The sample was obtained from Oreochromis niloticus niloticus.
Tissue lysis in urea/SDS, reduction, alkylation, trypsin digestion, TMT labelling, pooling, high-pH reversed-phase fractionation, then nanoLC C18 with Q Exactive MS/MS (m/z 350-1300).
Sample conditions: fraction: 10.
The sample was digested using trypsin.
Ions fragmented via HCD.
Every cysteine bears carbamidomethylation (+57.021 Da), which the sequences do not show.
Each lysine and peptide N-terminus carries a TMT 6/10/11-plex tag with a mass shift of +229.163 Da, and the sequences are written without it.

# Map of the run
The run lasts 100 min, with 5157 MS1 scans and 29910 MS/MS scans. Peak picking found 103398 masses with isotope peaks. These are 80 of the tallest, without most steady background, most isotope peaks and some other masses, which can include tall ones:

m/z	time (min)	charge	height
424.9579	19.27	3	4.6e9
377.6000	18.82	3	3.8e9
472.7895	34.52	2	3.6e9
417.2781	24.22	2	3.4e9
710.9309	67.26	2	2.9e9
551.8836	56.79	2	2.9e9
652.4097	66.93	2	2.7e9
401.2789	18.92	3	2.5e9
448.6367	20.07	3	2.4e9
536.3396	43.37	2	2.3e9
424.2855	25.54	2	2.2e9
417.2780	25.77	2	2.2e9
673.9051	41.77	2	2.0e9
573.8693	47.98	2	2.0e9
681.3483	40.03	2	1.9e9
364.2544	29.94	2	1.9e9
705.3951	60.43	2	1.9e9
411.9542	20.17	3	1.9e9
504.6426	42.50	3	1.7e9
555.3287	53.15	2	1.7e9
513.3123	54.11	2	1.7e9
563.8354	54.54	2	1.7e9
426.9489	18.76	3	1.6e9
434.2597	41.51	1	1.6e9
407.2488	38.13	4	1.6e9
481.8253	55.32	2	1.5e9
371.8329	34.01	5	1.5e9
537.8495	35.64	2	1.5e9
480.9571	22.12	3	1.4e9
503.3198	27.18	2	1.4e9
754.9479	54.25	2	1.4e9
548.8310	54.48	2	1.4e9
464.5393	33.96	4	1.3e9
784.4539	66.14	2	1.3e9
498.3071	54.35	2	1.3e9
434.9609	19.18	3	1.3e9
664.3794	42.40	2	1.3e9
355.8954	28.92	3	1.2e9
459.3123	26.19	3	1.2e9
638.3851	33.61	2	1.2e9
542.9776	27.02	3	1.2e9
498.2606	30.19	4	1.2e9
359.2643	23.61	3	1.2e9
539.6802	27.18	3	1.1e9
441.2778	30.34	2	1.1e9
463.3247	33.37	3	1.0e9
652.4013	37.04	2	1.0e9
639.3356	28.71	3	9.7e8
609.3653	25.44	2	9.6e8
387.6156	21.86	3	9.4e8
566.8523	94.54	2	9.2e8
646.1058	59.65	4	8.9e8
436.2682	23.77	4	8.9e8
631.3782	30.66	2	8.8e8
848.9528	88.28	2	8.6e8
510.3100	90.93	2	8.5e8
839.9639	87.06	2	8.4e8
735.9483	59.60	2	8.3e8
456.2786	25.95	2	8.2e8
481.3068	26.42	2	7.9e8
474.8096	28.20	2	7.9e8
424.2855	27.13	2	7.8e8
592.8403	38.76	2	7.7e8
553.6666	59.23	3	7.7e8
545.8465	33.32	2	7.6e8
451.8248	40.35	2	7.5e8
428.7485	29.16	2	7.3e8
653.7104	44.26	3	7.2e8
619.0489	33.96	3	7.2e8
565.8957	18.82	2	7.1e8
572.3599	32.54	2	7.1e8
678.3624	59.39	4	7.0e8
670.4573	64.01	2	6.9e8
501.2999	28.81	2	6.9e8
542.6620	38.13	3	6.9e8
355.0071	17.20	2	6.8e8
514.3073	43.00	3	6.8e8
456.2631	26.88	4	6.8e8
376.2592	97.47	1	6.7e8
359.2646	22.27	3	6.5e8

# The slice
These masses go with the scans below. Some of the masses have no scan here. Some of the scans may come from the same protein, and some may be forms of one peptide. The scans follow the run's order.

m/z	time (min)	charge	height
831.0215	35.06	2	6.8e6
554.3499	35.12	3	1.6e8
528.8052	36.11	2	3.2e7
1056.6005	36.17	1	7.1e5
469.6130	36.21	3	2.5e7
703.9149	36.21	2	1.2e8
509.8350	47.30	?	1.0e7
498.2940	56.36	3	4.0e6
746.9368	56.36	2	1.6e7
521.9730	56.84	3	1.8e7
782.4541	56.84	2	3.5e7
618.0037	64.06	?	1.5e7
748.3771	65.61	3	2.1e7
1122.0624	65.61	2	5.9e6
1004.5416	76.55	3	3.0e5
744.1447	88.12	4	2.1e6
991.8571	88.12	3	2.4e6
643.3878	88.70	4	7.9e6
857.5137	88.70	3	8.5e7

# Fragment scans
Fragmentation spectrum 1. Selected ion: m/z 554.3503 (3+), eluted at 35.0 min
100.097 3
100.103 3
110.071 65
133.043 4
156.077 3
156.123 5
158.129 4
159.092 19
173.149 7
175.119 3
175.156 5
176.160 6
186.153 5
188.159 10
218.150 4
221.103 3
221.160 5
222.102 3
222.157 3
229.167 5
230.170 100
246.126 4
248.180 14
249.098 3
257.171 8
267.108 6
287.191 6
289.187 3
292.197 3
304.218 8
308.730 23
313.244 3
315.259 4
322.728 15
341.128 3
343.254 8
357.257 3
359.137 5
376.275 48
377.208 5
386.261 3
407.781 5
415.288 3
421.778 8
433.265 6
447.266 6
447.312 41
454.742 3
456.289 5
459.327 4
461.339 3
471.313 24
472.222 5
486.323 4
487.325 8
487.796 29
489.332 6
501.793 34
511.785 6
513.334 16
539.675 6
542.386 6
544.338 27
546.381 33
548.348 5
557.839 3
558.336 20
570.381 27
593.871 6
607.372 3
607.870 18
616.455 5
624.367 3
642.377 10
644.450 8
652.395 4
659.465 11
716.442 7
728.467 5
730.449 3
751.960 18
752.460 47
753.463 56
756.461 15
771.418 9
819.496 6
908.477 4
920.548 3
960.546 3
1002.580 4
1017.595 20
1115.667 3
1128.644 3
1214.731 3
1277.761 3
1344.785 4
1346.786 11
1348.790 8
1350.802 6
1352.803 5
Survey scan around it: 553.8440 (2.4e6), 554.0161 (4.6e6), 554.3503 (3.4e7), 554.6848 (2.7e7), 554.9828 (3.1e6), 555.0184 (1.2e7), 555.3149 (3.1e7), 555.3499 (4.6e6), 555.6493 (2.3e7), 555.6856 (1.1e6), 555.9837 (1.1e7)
First choice: GKPTCIVAK
Certainty: 99%
Source protein: Transketolase (TKTL2, A0A669DGC0)
Peaks accounted for:
- 133.043: immonium C(cam)
- 230.170: cleaved tag
- 287.191: b1
- 322.728: b2 2+
- 341.128: internal PTC-H2O
- 359.137: internal PTC
- 376.275: y1
- 421.778: b4 2+
- 447.312: y2
- 472.222: internal PTCI
- 501.793: b5 2+
- 546.381: y3
- 548.348: prec-H2O 3+
- 558.336: b6 2+
- 607.870: b7 2+
- 616.455: a2
- 644.450: b2
- 659.465: y4
- 819.496: y5
- 920.548: y6
- 1002.580: b5
- 1017.595: y7
- 1115.667: b6
- 1214.731: b7
Probably mixed in: IQVWHEEHK/3 at m/z 555.31, with b2 471.313, y2 513.334, b3 570.381, y3 642.377, b4 756.461, y4 771.418, y5 908.477

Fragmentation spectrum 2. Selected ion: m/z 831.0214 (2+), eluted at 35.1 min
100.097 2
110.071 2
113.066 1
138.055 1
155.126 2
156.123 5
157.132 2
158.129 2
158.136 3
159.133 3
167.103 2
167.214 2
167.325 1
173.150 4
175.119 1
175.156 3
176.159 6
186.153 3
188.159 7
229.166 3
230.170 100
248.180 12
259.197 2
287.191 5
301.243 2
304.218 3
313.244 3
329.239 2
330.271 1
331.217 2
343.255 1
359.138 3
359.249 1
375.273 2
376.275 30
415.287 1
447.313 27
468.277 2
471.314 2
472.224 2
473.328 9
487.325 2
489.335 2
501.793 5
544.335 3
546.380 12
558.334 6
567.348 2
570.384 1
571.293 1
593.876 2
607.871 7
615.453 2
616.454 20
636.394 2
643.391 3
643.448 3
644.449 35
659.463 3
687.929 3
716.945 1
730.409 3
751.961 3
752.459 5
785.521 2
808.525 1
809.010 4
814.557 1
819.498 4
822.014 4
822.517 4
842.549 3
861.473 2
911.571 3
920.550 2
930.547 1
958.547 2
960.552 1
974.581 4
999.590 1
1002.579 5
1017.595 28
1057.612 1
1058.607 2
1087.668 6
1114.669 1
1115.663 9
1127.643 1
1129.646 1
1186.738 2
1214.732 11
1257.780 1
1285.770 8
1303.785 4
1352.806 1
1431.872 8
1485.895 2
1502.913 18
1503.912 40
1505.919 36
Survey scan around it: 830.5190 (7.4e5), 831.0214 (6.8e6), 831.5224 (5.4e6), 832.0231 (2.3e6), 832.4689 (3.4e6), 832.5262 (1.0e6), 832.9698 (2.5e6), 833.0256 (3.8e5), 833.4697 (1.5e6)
The same neutral mass as scan 1, in a different charge state and at about the same time. Shared peaks include scan 1's b7 2+, y1, y2, y3, y4, y5, y6 and y7.
First choice: GKPTCIVAK
Certainty: 99%
Source protein: Transketolase (TKTL2, A0A669DGC0)
Peaks accounted for:
- 230.170: cleaved tag
- 259.197: a1
- 287.191: b1
- 359.138: internal PTC
- 359.249: y1-NH3
- 376.275: y1
- 447.313: y2
- 472.224: internal PTCI
- 501.793: b5 2+
- 546.380: y3
- 558.334: b6 2+
- 571.293: internal PTCIV
- 607.871: b7 2+
- 616.454: a2
- 643.391: b8 2+
- 644.449: b2
- 659.463: y4
- 687.929: y8 2+
- 814.557: a4
- 819.498: y5
- 822.014: prec-H2O 2+
- 822.517: prec-NH3 2+
- 842.549: b4
- 920.550: y6
- 974.581: a5
- 999.590: y7-H2O
- 1002.579: b5
- 1017.595: y7
- 1087.668: a6
- 1115.663: b6
- 1186.738: a7
- 1214.732: b7
- 1257.780: a8
- 1285.770: b8

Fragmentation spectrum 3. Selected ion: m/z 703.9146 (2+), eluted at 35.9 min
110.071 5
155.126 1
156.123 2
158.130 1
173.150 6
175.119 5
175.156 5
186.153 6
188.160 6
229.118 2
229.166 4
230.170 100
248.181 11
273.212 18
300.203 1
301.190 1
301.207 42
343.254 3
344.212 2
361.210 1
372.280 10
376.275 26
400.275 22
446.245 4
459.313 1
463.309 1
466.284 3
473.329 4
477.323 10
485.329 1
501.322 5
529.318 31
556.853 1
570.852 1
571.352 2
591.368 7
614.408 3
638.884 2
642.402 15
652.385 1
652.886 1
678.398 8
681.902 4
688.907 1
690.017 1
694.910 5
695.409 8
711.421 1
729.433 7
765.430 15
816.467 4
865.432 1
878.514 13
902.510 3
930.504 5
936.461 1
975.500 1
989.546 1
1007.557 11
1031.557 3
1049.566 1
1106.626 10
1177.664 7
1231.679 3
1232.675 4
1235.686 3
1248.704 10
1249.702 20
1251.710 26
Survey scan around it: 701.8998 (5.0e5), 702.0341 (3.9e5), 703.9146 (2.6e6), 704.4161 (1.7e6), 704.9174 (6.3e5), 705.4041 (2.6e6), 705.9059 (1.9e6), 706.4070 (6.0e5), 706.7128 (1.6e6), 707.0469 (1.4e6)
First choice: AVELSSNTK
Certainty: 99%
Source protein: Transketolase (TKTL2, A0A669DGC0)
Peaks accounted for:
- 229.118: internal VE
- 230.170: cleaved tag
- 273.212: a1
- 301.207: b1
- 372.280: a2
- 376.275: y1
- 400.275: b2
- 459.313: y2-H2O
- 477.323: y2
- 501.322: a3
- 529.318: b3
- 591.368: y3
- 614.408: a4
- 642.402: b4
- 678.398: y4
- 694.910: prec-H2O 2+
- 695.409: prec-NH3 2+
- 711.421: b5-H2O
- 729.433: b5
- 765.430: y5
- 816.467: b6
- 878.514: y6
- 902.510: a7
- 930.504: b7
- 989.546: y7-H2O
- 1007.557: y7
- 1031.557: b8
- 1106.626: y8

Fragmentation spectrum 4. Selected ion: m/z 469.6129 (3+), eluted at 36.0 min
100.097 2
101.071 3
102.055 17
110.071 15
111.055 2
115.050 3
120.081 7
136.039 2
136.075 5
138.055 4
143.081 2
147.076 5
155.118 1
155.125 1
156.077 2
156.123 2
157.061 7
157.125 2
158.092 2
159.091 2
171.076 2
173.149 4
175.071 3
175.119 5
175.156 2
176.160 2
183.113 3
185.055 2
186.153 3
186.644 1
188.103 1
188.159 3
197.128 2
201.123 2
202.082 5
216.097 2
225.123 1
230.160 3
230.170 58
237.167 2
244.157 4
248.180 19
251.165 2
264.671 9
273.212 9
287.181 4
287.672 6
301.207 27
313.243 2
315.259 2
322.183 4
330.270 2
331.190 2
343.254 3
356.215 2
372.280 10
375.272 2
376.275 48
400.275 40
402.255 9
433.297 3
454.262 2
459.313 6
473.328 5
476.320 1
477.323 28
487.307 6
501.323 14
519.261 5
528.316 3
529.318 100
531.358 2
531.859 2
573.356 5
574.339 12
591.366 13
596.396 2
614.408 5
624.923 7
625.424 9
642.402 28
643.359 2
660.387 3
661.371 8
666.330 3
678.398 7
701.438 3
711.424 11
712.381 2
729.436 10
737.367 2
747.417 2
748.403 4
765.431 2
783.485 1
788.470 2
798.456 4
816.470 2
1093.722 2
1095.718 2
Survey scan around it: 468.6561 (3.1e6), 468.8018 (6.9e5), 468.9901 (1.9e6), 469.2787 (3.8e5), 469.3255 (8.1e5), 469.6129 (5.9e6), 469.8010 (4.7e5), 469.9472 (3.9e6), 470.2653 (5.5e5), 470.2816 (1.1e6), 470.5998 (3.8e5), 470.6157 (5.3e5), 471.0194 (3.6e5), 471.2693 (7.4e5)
Same neutral mass as scan 3, in a different charge state and at about the same time. Recurring here: scan 3's b4, b5, b6, y1, y2, y3, y4 and y5.
First choice: AVELSSNTK
Certainty: 99%
Source protein: Transketolase (TKTL2, A0A669DGC0)
Peaks accounted for:
- 102.055: immonium E
- 147.076: internal SS-CO
- 157.061: internal SS-H2O
- 175.071: internal SS
- 183.113: internal LS-H2O
- 188.103: internal NT-CO
- 201.123: internal LS
- 202.082: internal SN
- 216.097: internal NT
- 230.160: y2-H2O 2+
- 230.170: cleaved tag
- 273.212: a1
- 287.181: y3-H2O 2+
- 287.672: y3-NH3 2+
- 301.207: b1
- 331.190: y4-NH3 2+
- 372.280: a2
- 376.275: y1
- 400.275: b2
- 459.313: y2-H2O
- 477.323: y2
- 501.323: a3
- 529.318: b3
- 573.356: y3-H2O
- 574.339: y3-NH3
- 591.366: y3
- 614.408: a4
- 642.402: b4
- 660.387: y4-H2O
- 661.371: y4-NH3
- 678.398: y4
- 701.438: a5
- 711.424: b5-H2O
- 729.436: b5
- 747.417: y5-H2O
- 748.403: y5-NH3
- 765.431: y5
- 788.470: a6
- 798.456: b6-H2O
- 816.470: b6

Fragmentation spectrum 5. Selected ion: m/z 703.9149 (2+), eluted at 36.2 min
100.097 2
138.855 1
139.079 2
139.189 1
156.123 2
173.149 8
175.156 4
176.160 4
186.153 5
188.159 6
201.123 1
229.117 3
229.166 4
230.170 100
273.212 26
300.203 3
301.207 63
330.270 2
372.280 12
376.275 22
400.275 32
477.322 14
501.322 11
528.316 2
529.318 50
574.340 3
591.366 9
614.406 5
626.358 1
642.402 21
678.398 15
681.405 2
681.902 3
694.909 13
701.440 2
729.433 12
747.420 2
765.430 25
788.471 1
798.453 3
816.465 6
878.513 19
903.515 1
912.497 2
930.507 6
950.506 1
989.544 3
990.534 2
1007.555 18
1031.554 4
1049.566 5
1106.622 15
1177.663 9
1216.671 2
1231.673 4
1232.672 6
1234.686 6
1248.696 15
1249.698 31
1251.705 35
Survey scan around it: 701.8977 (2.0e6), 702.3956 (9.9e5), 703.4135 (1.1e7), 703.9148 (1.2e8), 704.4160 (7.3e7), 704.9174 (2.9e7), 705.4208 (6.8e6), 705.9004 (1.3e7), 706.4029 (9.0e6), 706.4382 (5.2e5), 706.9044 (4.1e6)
The same precursor as scan 3 and at about the same time. Recurring here: scan 3's y1, y2, y3, y4, y5, y6, y7 and y8.
First choice: AVELSSNTK
Certainty: 99%
Source protein: Transketolase (TKTL2, A0A669DGC0)
Peaks accounted for:
- 201.123: internal LS
- 229.117: internal VE
- 230.170: cleaved tag
- 273.212: a1
- 301.207: b1
- 372.280: a2
- 376.275: y1
- 400.275: b2
- 477.322: y2
- 501.322: a3
- 529.318: b3
- 574.340: y3-NH3
- 591.366: y3
- 614.406: a4
- 642.402: b4
- 678.398: y4
- 694.909: prec-H2O 2+
- 701.440: a5
- 729.433: b5
- 747.420: y5-H2O
- 765.430: y5
- 788.471: a6
- 798.453: b6-H2O
- 816.465: b6
- 878.513: y6
- 912.497: b7-H2O
- 930.507: b7
- 989.544: y7-H2O
- 990.534: y7-NH3
- 1007.555: y7
- 1031.554: b8
- 1106.622: y8

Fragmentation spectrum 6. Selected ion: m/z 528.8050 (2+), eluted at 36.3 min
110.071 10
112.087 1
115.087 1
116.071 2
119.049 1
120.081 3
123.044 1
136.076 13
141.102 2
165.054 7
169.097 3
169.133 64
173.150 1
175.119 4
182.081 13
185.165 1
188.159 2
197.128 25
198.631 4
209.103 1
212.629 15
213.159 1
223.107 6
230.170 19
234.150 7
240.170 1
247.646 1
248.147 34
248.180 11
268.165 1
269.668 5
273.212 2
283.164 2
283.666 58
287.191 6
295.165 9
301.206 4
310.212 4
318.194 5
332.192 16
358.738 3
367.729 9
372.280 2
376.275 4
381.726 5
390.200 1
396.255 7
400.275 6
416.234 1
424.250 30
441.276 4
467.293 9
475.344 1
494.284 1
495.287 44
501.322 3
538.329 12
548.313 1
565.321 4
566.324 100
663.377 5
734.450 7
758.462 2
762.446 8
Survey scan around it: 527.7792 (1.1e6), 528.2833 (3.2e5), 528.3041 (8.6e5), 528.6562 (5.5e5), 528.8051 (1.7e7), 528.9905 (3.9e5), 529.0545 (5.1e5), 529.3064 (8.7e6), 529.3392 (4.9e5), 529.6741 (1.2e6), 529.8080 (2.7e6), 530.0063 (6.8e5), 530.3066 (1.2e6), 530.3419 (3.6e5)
First choice: GHAAPVLY
Certainty: 99%
Source protein: Transketolase (TKTL2, A0A669DGC0)
Peaks accounted for:
- 110.071: immonium H
- 136.076: immonium Y
- 141.102: internal AP-CO
- 169.097: internal AP
- 169.133: internal PV-CO
- 182.081: y1
- 185.165: internal VL-CO
- 197.128: internal PV
- 209.103: internal HA
- 213.159: internal VL
- 230.170: cleaved tag
- 268.165: internal APV
- 283.666: b4 2+
- 287.191: b1
- 295.165: y2
- 310.212: internal PVL
- 332.192: b5 2+
- 381.726: b6 2+
- 396.255: a2
- 424.250: b2
- 467.293: a3
- 495.287: b3
- 538.329: a4
- 548.313: b4-H2O
- 566.324: b4
- 663.377: b5
- 734.450: a6
- 762.446: b6

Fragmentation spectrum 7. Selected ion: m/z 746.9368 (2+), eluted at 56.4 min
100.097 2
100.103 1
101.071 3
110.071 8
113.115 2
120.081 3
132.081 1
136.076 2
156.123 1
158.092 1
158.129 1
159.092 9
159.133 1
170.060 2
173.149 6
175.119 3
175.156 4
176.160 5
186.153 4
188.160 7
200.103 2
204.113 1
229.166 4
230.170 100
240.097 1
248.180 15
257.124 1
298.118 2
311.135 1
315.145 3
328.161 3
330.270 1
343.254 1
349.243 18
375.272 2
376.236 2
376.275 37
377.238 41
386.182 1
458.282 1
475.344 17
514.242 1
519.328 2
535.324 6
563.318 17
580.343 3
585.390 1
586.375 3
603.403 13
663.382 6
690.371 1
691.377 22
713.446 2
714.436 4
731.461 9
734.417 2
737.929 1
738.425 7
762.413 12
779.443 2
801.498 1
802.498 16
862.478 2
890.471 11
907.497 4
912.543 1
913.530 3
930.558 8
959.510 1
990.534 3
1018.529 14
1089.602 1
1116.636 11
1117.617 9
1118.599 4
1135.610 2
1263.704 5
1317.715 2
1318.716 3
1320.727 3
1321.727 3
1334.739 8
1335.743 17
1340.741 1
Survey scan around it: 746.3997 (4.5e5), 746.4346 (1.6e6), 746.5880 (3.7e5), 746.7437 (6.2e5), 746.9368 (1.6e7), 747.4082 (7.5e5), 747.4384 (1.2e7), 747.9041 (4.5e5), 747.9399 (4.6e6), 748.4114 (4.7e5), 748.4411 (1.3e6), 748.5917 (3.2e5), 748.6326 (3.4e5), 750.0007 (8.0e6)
First choice: FWQAQQVK
Certainty: 99%
Source protein: Transketolase (TKTL2, A0A669DGC0)
Peaks accounted for:
- 101.071: immonium Q
- 120.081: immonium F
- 159.092: immonium W
- 200.103: internal QA
- 230.170: cleaved tag
- 257.124: internal QQ
- 315.145: internal WQ
- 328.161: internal QAQ
- 349.243: a1
- 376.275: y1
- 377.238: b1
- 386.182: internal WQA
- 475.344: y2
- 514.242: internal WQAQ
- 535.324: a2
- 563.318: b2
- 585.390: y3-H2O
- 586.375: y3-NH3
- 603.403: y3
- 663.382: a3
- 691.377: b3
- 713.446: y4-H2O
- 714.436: y4-NH3
- 731.461: y4
- 734.417: a4
- 737.929: prec-H2O 2+
- 738.425: prec-NH3 2+
- 762.413: b4
- 802.498: y5
- 862.478: a5
- 890.471: b5
- 913.530: y6-NH3
- 930.558: y6
- 990.534: a6
- 1018.529: b6
- 1116.636: y7

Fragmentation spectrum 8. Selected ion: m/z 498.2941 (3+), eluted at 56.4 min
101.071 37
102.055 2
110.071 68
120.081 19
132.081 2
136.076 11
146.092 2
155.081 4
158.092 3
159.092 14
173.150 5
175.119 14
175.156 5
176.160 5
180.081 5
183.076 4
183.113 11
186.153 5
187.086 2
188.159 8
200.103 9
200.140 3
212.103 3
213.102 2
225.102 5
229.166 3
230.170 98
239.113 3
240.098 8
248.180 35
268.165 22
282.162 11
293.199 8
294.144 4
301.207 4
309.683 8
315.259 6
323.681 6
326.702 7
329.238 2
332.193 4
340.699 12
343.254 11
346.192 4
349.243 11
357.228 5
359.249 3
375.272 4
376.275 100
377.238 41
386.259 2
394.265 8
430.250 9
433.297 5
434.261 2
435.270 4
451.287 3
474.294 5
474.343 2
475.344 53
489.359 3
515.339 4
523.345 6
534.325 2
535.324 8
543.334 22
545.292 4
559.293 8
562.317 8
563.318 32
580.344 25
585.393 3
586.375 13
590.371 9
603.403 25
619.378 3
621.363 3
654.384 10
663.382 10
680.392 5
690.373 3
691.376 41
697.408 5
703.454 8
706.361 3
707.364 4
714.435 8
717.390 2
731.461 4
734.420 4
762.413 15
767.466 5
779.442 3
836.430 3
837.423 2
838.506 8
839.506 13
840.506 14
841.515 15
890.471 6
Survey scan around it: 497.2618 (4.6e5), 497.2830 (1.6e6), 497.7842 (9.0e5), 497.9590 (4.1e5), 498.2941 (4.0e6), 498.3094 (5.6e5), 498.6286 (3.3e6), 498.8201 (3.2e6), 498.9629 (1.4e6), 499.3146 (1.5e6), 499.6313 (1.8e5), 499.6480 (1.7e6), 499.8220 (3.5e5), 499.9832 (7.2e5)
Same neutral mass as scan 7, at another charge and at about the same time. Shared peaks include scan 7's b2, b3, b4, b5, y1, y2, y3 and y4.
First choice: FWQAQQVK
Certainty: 99%
Source protein: Transketolase (TKTL2, A0A669DGC0)
Peaks accounted for:
- 101.071: immonium Q
- 120.081: immonium F
- 159.092: immonium W
- 230.170: cleaved tag
- 349.243: a1
- 359.249: y1-NH3
- 376.275: y1
- 377.238: b1
- 475.344: y2
- 535.324: a2
- 563.318: b2
- 585.393: y3-H2O
- 586.375: y3-NH3
- 603.403: y3
- 663.382: a3
- 691.376: b3
- 714.435: y4-NH3
- 731.461: y4
- 734.420: a4
- 762.413: b4
- 890.471: b5

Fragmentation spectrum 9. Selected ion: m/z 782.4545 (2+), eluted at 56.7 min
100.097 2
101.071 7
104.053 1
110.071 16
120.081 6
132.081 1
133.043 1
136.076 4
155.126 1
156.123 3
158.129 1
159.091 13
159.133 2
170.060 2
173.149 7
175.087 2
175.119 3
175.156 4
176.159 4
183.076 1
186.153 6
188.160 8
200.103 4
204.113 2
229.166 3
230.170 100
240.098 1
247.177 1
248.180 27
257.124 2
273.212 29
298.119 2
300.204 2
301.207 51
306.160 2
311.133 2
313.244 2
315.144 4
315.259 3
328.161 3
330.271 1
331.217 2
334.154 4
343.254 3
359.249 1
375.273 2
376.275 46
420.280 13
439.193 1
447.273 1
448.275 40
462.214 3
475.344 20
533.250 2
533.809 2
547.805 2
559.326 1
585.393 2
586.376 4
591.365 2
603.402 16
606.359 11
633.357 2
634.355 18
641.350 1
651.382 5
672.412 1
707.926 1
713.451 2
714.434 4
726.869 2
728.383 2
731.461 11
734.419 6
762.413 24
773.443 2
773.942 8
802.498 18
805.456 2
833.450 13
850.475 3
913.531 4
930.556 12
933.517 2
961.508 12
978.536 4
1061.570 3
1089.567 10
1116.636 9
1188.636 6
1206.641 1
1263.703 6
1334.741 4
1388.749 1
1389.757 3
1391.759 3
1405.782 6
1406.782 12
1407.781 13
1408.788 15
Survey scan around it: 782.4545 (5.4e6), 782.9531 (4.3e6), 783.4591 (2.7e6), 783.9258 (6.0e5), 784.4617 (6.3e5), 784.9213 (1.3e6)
Against scan 8, this peptide measures about 71.03 Da heavier. Recurring here: scan 8's y1, y2, y3 and y4. Shifted by that mass: that scan's b1 to 448.275 (b2 here), b2 to 634.355 (b3 here), b3 to 762.413 (b4 here), b4 to 833.450 (b5 here), b5 to 961.508 (b6 here).
First choice: AFWQAQQVK
Certainty: 99%
Source protein: Transketolase (TKTL2, A0A669DGC0)
Peaks accounted for:
- 101.071: immonium Q
- 120.081: immonium F
- 159.091: immonium W
- 200.103: internal QA
- 230.170: cleaved tag
- 257.124: internal QQ
- 273.212: a1
- 301.207: b1
- 306.160: internal FW-CO
- 315.144: internal WQ
- 328.161: internal QAQ
- 334.154: internal FW
- 359.249: y1-NH3
- 376.275: y1
- 420.280: a2
- 448.275: b2
- 462.214: internal FWQ
- 475.344: y2
- 533.250: internal FWQA
- 585.393: y3-H2O
- 586.376: y3-NH3
- 603.402: y3
- 606.359: a3
- 634.355: b3
- 713.451: y4-H2O
- 714.434: y4-NH3
- 731.461: y4
- 734.419: a4
- 762.413: b4
- 773.443: prec-H2O 2+
- 773.942: prec-NH3 2+
- 802.498: y5
- 805.456: a5
- 833.450: b5
- 913.531: y6-NH3
- 930.556: y6
- 933.517: a6
- 961.508: b6
- 1061.570: a7
- 1089.567: b7
- 1116.636: y7
- 1188.636: b8
- 1263.703: y8

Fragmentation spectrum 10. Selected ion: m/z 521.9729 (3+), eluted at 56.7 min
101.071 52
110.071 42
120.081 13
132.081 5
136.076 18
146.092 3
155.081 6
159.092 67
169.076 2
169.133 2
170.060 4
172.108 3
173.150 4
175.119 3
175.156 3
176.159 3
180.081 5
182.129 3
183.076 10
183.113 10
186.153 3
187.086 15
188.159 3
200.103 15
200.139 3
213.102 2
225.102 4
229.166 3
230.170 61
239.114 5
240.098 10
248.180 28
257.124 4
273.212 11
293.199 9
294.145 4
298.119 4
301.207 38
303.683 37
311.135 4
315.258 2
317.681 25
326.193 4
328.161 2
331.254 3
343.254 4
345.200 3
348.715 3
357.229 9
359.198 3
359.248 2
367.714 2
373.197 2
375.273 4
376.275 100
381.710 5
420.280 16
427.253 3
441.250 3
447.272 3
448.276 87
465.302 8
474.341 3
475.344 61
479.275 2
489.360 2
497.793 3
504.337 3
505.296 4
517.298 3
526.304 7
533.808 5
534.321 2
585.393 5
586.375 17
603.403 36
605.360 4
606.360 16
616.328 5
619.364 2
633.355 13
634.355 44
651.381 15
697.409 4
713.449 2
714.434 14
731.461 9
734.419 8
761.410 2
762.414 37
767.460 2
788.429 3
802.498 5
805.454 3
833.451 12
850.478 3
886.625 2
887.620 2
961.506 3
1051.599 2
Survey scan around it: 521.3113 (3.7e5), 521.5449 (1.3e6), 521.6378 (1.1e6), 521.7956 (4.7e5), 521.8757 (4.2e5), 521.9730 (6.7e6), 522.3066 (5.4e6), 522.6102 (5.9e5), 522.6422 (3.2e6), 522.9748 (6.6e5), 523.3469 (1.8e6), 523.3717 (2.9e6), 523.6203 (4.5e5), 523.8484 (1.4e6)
Same neutral mass as scan 9, in a different charge state and at about the same time. The peaks in common include scan 9's b4, b5, b6, y1, y2, y3, y4 and y5.
First choice: AFWQAQQVK
Certainty: 99%
Source protein: Transketolase (TKTL2, A0A669DGC0)
Peaks accounted for:
- 101.071: immonium Q
- 120.081: immonium F
- 159.092: immonium W
- 172.108: internal QA-CO
- 200.103: internal QA
- 230.170: cleaved tag
- 257.124: internal QQ
- 273.212: a1
- 301.207: b1
- 328.161: internal QAQ
- 359.248: y1-NH3
- 376.275: y1
- 420.280: a2
- 448.276: b2
- 475.344: y2
- 585.393: y3-H2O
- 586.375: y3-NH3
- 603.403: y3
- 606.360: a3
- 634.355: b3
- 713.449: y4-H2O
- 714.434: y4-NH3
- 731.461: y4
- 734.419: a4
- 762.414: b4
- 802.498: y5
- 805.454: a5
- 833.451: b5
- 961.506: b6

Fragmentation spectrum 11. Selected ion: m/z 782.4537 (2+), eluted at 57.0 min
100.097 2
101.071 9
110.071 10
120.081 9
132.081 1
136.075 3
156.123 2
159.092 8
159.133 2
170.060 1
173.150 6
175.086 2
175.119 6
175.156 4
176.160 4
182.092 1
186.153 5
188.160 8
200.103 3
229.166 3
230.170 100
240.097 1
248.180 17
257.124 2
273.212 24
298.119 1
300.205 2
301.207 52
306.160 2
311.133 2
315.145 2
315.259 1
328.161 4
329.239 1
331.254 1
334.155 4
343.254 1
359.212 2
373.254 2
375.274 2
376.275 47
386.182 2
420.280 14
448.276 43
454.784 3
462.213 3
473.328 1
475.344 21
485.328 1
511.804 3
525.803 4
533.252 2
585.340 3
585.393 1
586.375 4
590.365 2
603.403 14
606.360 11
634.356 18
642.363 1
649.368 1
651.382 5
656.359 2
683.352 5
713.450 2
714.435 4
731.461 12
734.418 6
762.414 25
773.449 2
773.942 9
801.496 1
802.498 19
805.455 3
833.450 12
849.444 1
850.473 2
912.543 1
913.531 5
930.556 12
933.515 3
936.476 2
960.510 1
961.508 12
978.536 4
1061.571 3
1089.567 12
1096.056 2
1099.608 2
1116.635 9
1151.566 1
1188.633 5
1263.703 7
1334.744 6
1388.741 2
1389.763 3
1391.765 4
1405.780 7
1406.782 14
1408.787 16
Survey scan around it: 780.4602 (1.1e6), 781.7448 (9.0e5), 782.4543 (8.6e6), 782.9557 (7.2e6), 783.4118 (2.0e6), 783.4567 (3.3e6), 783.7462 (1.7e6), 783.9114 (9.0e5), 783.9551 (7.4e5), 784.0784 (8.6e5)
The same precursor as scan 9 and at about the same time. The peaks in common include scan 9's y1, y2, y3, y4, y5, y6, y7 and y8.
First choice: AFWQAQQVK
Certainty: 99%
Source protein: Transketolase (TKTL2, A0A669DGC0)
Peaks accounted for:
- 101.071: immonium Q
- 120.081: immonium F
- 159.092: immonium W
- 200.103: internal QA
- 230.170: cleaved tag
- 257.124: internal QQ
- 273.212: a1
- 301.207: b1
- 306.160: internal FW-CO
- 315.145: internal WQ
- 328.161: internal QAQ
- 334.155: internal FW
- 376.275: y1
- 386.182: internal WQA
- 420.280: a2
- 448.276: b2
- 462.213: internal FWQ
- 475.344: y2
- 533.252: internal FWQA
- 585.393: y3-H2O
- 586.375: y3-NH3
- 603.403: y3
- 606.360: a3
- 634.356: b3
- 713.450: y4-H2O
- 714.435: y4-NH3
- 731.461: y4
- 734.418: a4
- 762.414: b4
- 773.449: prec-H2O 2+
- 773.942: prec-NH3 2+
- 802.498: y5
- 805.455: a5
- 833.450: b5
- 913.531: y6-NH3
- 930.556: y6
- 933.515: a6
- 961.508: b6
- 1061.571: a7
- 1089.567: b7
- 1099.608: y7-NH3
- 1116.635: y7
- 1188.633: b8
- 1263.703: y8

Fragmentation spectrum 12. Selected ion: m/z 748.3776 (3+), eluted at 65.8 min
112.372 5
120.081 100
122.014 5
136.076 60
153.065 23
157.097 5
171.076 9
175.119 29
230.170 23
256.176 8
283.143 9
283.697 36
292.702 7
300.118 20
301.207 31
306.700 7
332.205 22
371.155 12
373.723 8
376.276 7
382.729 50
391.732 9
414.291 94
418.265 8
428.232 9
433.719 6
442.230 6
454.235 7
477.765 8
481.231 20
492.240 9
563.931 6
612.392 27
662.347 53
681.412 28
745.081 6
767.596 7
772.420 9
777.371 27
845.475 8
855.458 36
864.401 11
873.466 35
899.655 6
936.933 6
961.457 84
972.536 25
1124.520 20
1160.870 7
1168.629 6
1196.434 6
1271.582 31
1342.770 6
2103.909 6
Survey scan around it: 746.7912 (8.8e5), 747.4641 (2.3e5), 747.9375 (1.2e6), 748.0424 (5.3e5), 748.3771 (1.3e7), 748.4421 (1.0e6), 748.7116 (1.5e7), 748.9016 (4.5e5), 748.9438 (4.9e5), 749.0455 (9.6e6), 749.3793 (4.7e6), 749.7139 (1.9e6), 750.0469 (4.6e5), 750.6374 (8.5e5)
First choice: AIPTCTVFYPSDAVSTER
Certainty: 99%
Source protein: Transketolase (TKTL2, A0A669DGC0)
Peaks accounted for:
- 120.081: immonium F
- 136.076: immonium Y
- 175.119: y1
- 230.170: cleaved tag
- 300.118: internal PSD
- 301.207: b1
- 371.155: internal PSDA
- 414.291: b2
- 481.231: y9 2+
- 492.240: y4
- 612.392: b4
- 662.347: y6
- 772.420: b5
- 777.371: y7
- 845.475: a6
- 855.458: b6-H2O
- 864.401: y8
- 873.466: b6
- 961.457: y9
- 972.536: b7
- 1124.520: y10
- 1271.582: y11

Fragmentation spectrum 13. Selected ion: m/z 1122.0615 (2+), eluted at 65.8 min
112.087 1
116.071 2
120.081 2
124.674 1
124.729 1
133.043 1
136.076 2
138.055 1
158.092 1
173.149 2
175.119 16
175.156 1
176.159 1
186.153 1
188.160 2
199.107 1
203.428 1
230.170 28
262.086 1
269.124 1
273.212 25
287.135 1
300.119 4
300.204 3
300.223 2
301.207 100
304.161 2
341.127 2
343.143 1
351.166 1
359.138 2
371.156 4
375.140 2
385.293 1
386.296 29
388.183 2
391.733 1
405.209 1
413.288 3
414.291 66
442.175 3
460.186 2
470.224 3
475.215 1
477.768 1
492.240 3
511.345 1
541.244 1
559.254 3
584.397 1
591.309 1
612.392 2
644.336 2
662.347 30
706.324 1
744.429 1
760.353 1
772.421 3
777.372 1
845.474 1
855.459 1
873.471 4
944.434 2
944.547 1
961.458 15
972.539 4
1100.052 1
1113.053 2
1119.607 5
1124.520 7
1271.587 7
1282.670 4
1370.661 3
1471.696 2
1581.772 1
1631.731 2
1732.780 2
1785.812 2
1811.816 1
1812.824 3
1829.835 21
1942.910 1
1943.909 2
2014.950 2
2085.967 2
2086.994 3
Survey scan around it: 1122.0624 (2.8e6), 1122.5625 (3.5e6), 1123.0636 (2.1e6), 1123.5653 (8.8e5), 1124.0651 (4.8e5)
The same neutral mass as scan 12, in a different charge state and at about the same time. The peaks in common include that scan's b7, y1, y4, y6, y7, y9, y10 and y11.
First choice: AIPTCTVFYPSDAVSTER
Certainty: 99%
Source protein: Transketolase (TKTL2, A0A669DGC0)
Peaks accounted for:
- 112.087: immonium R-NH3
- 120.081: immonium F
- 133.043: immonium C(cam)
- 136.076: immonium Y
- 158.092: y1-NH3
- 175.119: y1
- 199.107: internal PT
- 230.170: cleaved tag
- 262.086: internal TC
- 273.212: a1
- 287.135: y2-NH3
- 300.119: internal PSD
- 301.207: b1
- 304.161: y2
- 341.127: internal PTC-H2O
- 359.138: internal PTC
- 371.156: internal PSDA
- 386.296: a2
- 388.183: y3-NH3
- 405.209: y3
- 414.291: b2
- 460.186: internal PTCT
- 470.224: internal PSDAV
- 475.215: y4-NH3
- 492.240: y4
- 511.345: b3
- 559.254: internal PTCTV
- 584.397: a4
- 591.309: y5
- 612.392: b4
- 644.336: y6-H2O
- 662.347: y6
- 706.324: internal PTCTVF
- 744.429: a5
- 760.353: y7-NH3
- 772.421: b5
- 777.372: y7
- 845.474: a6
- 855.459: b6-H2O
- 873.471: b6
- 944.434: y9-NH3
- 944.547: a7
- 961.458: y9
- 972.539: b7
- 1113.053: prec-H2O 2+
- 1119.607: b8
- 1124.520: y10
- 1271.587: y11
- 1282.670: b9
- 1370.661: y12
- 1471.696: y13
- 1581.772: b12
- 1631.731: y14
- 1732.780: y15
- 1811.816: y16-H2O
- 1812.824: y16-NH3
- 1829.835: y16
- 1942.910: y17
- 1943.909: y17 isotope

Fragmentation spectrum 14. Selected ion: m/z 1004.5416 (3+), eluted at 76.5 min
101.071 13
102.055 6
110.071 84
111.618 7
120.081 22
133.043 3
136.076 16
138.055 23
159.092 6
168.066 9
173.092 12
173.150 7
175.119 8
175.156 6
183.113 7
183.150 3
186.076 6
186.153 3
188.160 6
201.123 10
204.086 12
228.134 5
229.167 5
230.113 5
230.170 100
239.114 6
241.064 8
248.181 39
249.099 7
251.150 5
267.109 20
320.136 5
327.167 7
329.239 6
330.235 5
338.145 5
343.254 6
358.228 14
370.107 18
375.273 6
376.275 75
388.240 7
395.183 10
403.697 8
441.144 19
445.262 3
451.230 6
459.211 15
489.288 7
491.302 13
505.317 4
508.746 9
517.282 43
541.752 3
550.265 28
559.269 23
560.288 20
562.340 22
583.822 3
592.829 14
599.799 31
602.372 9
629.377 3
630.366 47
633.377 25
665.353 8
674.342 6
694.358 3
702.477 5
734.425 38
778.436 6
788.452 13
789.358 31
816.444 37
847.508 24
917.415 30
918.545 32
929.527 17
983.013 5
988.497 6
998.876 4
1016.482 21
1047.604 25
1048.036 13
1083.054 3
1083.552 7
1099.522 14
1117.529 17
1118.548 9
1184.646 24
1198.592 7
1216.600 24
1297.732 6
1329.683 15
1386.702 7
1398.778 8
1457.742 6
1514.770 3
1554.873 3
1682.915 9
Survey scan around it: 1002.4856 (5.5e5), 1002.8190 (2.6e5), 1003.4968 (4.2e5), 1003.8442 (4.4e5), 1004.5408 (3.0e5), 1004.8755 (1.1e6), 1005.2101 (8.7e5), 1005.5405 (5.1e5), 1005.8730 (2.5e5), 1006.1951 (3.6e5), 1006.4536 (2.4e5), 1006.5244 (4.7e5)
First choice: QSDNDQVTVIGAGVTLHEALTAADK
Certainty: 99%
Source protein: Transketolase (TKTL2, A0A669DGC0)
Peaks accounted for:
- 101.071: immonium Q
- 102.055: immonium E
- 110.071: immonium H
- 173.092: internal TA
- 183.113: internal VT-H2O
- 201.123: internal VT
- 228.134: internal QV
- 230.170: cleaved tag
- 239.114: internal HE-CO
- 249.099: internal HE-H2O
- 251.150: internal LH
- 267.109: internal HE
- 320.136: internal HEA-H2O
- 330.235: a1
- 338.145: internal HEA
- 358.228: b1
- 376.275: y1
- 445.262: b2
- 451.230: internal LHEA
- 491.302: y2
- 560.288: b3
- 562.340: y3
- 583.822: y9-H2O 2+
- 592.829: y9 2+
- 633.377: y4
- 734.425: y5
- 789.358: b5
- 847.508: y6
- 917.415: b6
- 918.545: y7
- 983.013: b17 2+
- 1016.482: b7
- 1083.054: b19 2+
- 1083.552: b19 2+ isotope
- 1099.522: b8-H2O
- 1117.529: b8
- 1184.646: y9
- 1198.592: b9-H2O
- 1216.600: b9
- 1297.732: y10
- 1329.683: b10
- 1386.702: b11
- 1398.778: y11
- 1457.742: b12
- 1514.770: b13
- 1554.873: y13
- 1682.915: y15

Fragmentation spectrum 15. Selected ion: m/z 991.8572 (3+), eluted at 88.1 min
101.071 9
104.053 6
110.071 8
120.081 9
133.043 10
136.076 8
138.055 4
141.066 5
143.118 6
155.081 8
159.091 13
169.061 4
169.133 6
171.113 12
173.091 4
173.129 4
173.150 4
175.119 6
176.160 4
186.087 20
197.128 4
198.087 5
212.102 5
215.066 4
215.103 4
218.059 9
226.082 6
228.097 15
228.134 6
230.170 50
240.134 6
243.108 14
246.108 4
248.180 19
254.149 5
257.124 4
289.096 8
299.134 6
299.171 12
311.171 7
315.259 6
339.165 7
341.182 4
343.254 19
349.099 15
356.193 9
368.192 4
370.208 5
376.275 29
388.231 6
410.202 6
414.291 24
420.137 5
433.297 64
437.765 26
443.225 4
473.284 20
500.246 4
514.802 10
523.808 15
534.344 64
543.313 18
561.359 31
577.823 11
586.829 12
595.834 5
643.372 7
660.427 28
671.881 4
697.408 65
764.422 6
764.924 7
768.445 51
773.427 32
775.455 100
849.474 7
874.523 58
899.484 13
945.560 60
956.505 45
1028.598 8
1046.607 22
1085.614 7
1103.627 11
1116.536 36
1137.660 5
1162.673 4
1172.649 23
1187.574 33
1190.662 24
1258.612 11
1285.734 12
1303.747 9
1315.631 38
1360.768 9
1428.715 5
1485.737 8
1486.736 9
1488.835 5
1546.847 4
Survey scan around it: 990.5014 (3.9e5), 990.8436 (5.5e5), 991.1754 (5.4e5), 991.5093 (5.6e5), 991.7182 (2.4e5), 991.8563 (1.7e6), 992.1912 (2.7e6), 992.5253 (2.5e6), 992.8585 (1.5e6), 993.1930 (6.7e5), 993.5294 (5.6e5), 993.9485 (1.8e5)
First choice: LAFVDVATGSLGQGLGAACGMAYTGK
Certainty: 99%
Source protein: Transketolase (TKTL2, A0A669DGC0)
Peaks accounted for:
- 101.071: immonium Q
- 104.053: immonium M
- 120.081: immonium F
- 133.043: immonium C(cam)
- 136.076: immonium Y
- 143.118: internal VA-CO
- 155.081: internal AT-H2O
- 171.113: internal VA
- 173.091: internal AT
- 186.087: internal GQ
- 215.103: internal VD
- 218.059: internal CG
- 228.097: internal TGS-H2O
- 228.134: internal GLG
- 230.170: cleaved tag
- 243.108: internal GQG
- 246.108: internal TGS
- 289.096: internal ACG
- 299.171: internal LGQ
- 315.259: a1
- 343.254: b1
- 349.099: internal CGM
- 356.193: internal LGQG
- 376.275: y1
- 414.291: b2
- 420.137: internal ACGM
- 433.297: y2
- 534.344: y3
- 561.359: b3
- 660.427: b4
- 697.408: y4
- 768.445: y5
- 775.455: b5
- 874.523: b6
- 899.484: y6
- 945.560: b7
- 956.505: y7
- 1028.598: b8-H2O
- 1046.607: b8
- 1085.614: b9-H2O
- 1103.627: b9
- 1116.536: y8
- 1162.673: a10
- 1172.649: b10-H2O
- 1187.574: y9
- 1190.662: b10
- 1258.612: y10
- 1285.734: b11-H2O
- 1303.747: b11
- 1315.631: y11
- 1360.768: b12
- 1428.715: y12
- 1485.737: y13
- 1486.736: y13 isotope
- 1488.835: b13

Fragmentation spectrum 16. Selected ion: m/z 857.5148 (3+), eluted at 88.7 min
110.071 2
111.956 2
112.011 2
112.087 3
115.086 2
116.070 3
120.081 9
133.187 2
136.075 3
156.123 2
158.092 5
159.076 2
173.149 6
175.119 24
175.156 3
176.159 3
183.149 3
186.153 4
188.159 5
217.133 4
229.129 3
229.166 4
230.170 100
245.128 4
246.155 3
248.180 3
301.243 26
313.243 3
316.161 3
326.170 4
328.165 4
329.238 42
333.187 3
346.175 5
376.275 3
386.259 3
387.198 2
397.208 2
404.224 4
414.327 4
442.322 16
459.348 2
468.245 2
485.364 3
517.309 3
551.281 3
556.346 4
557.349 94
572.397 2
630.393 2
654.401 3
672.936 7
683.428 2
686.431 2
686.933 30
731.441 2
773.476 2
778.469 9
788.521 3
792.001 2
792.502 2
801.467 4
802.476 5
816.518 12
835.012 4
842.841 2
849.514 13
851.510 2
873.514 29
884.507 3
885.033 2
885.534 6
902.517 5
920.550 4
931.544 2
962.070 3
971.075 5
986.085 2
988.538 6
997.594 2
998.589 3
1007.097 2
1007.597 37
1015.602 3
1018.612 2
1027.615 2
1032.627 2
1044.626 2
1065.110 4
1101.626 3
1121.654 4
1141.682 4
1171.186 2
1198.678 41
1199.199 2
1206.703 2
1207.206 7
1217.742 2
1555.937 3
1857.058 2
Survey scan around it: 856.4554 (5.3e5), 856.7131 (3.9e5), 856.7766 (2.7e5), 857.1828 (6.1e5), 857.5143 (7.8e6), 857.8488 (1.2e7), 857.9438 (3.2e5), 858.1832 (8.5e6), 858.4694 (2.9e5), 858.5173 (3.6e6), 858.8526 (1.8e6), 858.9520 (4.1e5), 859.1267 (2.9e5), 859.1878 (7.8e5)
First choice: VIDPFTIKPLDAATILASAR
Certainty: 99%
Source protein: Transketolase (TKTL2, A0A669DGC0)
Peaks accounted for:
- 112.087: immonium R-NH3
- 120.081: immonium F
- 158.092: y1-NH3
- 159.076: internal AS
- 175.119: y1
- 217.133: internal PF-CO
- 229.129: y2-NH3
- 230.170: cleaved tag
- 245.128: internal PF
- 246.155: y2
- 301.243: a1
- 316.161: y3-NH3
- 326.170: internal IDP
- 328.165: internal PFT-H2O
- 329.238: b1
- 333.187: y3
- 346.175: internal PFT
- 387.198: y4-NH3
- 397.208: internal PLDA
- 404.224: y4
- 414.327: a2
- 442.322: b2
- 468.245: internal PLDAA
- 517.309: y5
- 557.349: b3
- 572.397: internal TIK
- 630.393: y6
- 654.401: b4
- 683.428: internal KPLD
- 686.933: b8 2+
- 731.441: y7
- 773.476: a5
- 778.469: y13 2+
- 792.001: b10 2+
- 792.502: b10 2+ isotope
- 801.467: b5
- 802.476: y8
- 816.518: internal PFTIK
- 835.012: y14 2+
- 849.514: b11 2+
- 851.510: prec-H2O 3+
- 873.514: y9
- 884.507: b6-H2O
- 885.033: b12 2+
- 885.534: y15 2+
- 902.517: b6
- 920.550: b13 2+
- 962.070: b14-H2O 2+
- 971.075: b14 2+
- 988.538: y10
- 997.594: b7-H2O
- 998.589: y17-H2O 2+
- 1007.597: y17 2+
- 1015.602: b7
- 1018.612: b15-H2O 2+
- 1027.615: b15 2+
- 1065.110: y18 2+
- 1101.626: y11
- 1121.654: y19 2+
- 1198.678: y12
- 1555.937: y13

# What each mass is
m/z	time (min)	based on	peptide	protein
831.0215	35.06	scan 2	GKPTCIVAK	TKTL2
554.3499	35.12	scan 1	GKPTCIVAK	TKTL2
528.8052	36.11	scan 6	GHAAPVLY	TKTL2
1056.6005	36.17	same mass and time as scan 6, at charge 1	GHAAPVLY	TKTL2
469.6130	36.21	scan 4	AVELSSNTK	TKTL2
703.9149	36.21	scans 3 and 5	AVELSSNTK	TKTL2
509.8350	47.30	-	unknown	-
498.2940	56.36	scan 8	FWQAQQVK	TKTL2
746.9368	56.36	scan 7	FWQAQQVK	TKTL2
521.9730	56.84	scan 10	AFWQAQQVK	TKTL2
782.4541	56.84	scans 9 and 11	AFWQAQQVK	TKTL2
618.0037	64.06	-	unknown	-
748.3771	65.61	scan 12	AIPTCTVFYPSDAVSTER	TKTL2
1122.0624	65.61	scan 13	AIPTCTVFYPSDAVSTER	TKTL2
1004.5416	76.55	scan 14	QSDNDQVTVIGAGVTLHEALTAADK	TKTL2
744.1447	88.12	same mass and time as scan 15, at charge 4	LAFVDVATGSLGQGLGAACGMAYTGK	TKTL2
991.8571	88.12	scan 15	LAFVDVATGSLGQGLGAACGMAYTGK	TKTL2
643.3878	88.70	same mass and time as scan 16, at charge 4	VIDPFTIKPLDAATILASAR	TKTL2
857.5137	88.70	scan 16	VIDPFTIKPLDAATILASAR	TKTL2

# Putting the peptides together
- Scans 1, 2, 3, 4, 5, 6, 7, 8, 9, 10, 11, 12, 13, 14, 15 and 16: 9 peptides of Transketolase (TKTL2, A0A669DGC0). These scans cover residues 78-85, 117-142, 229-246, 442-468, 500-524 and 534-553 of its 625 residues.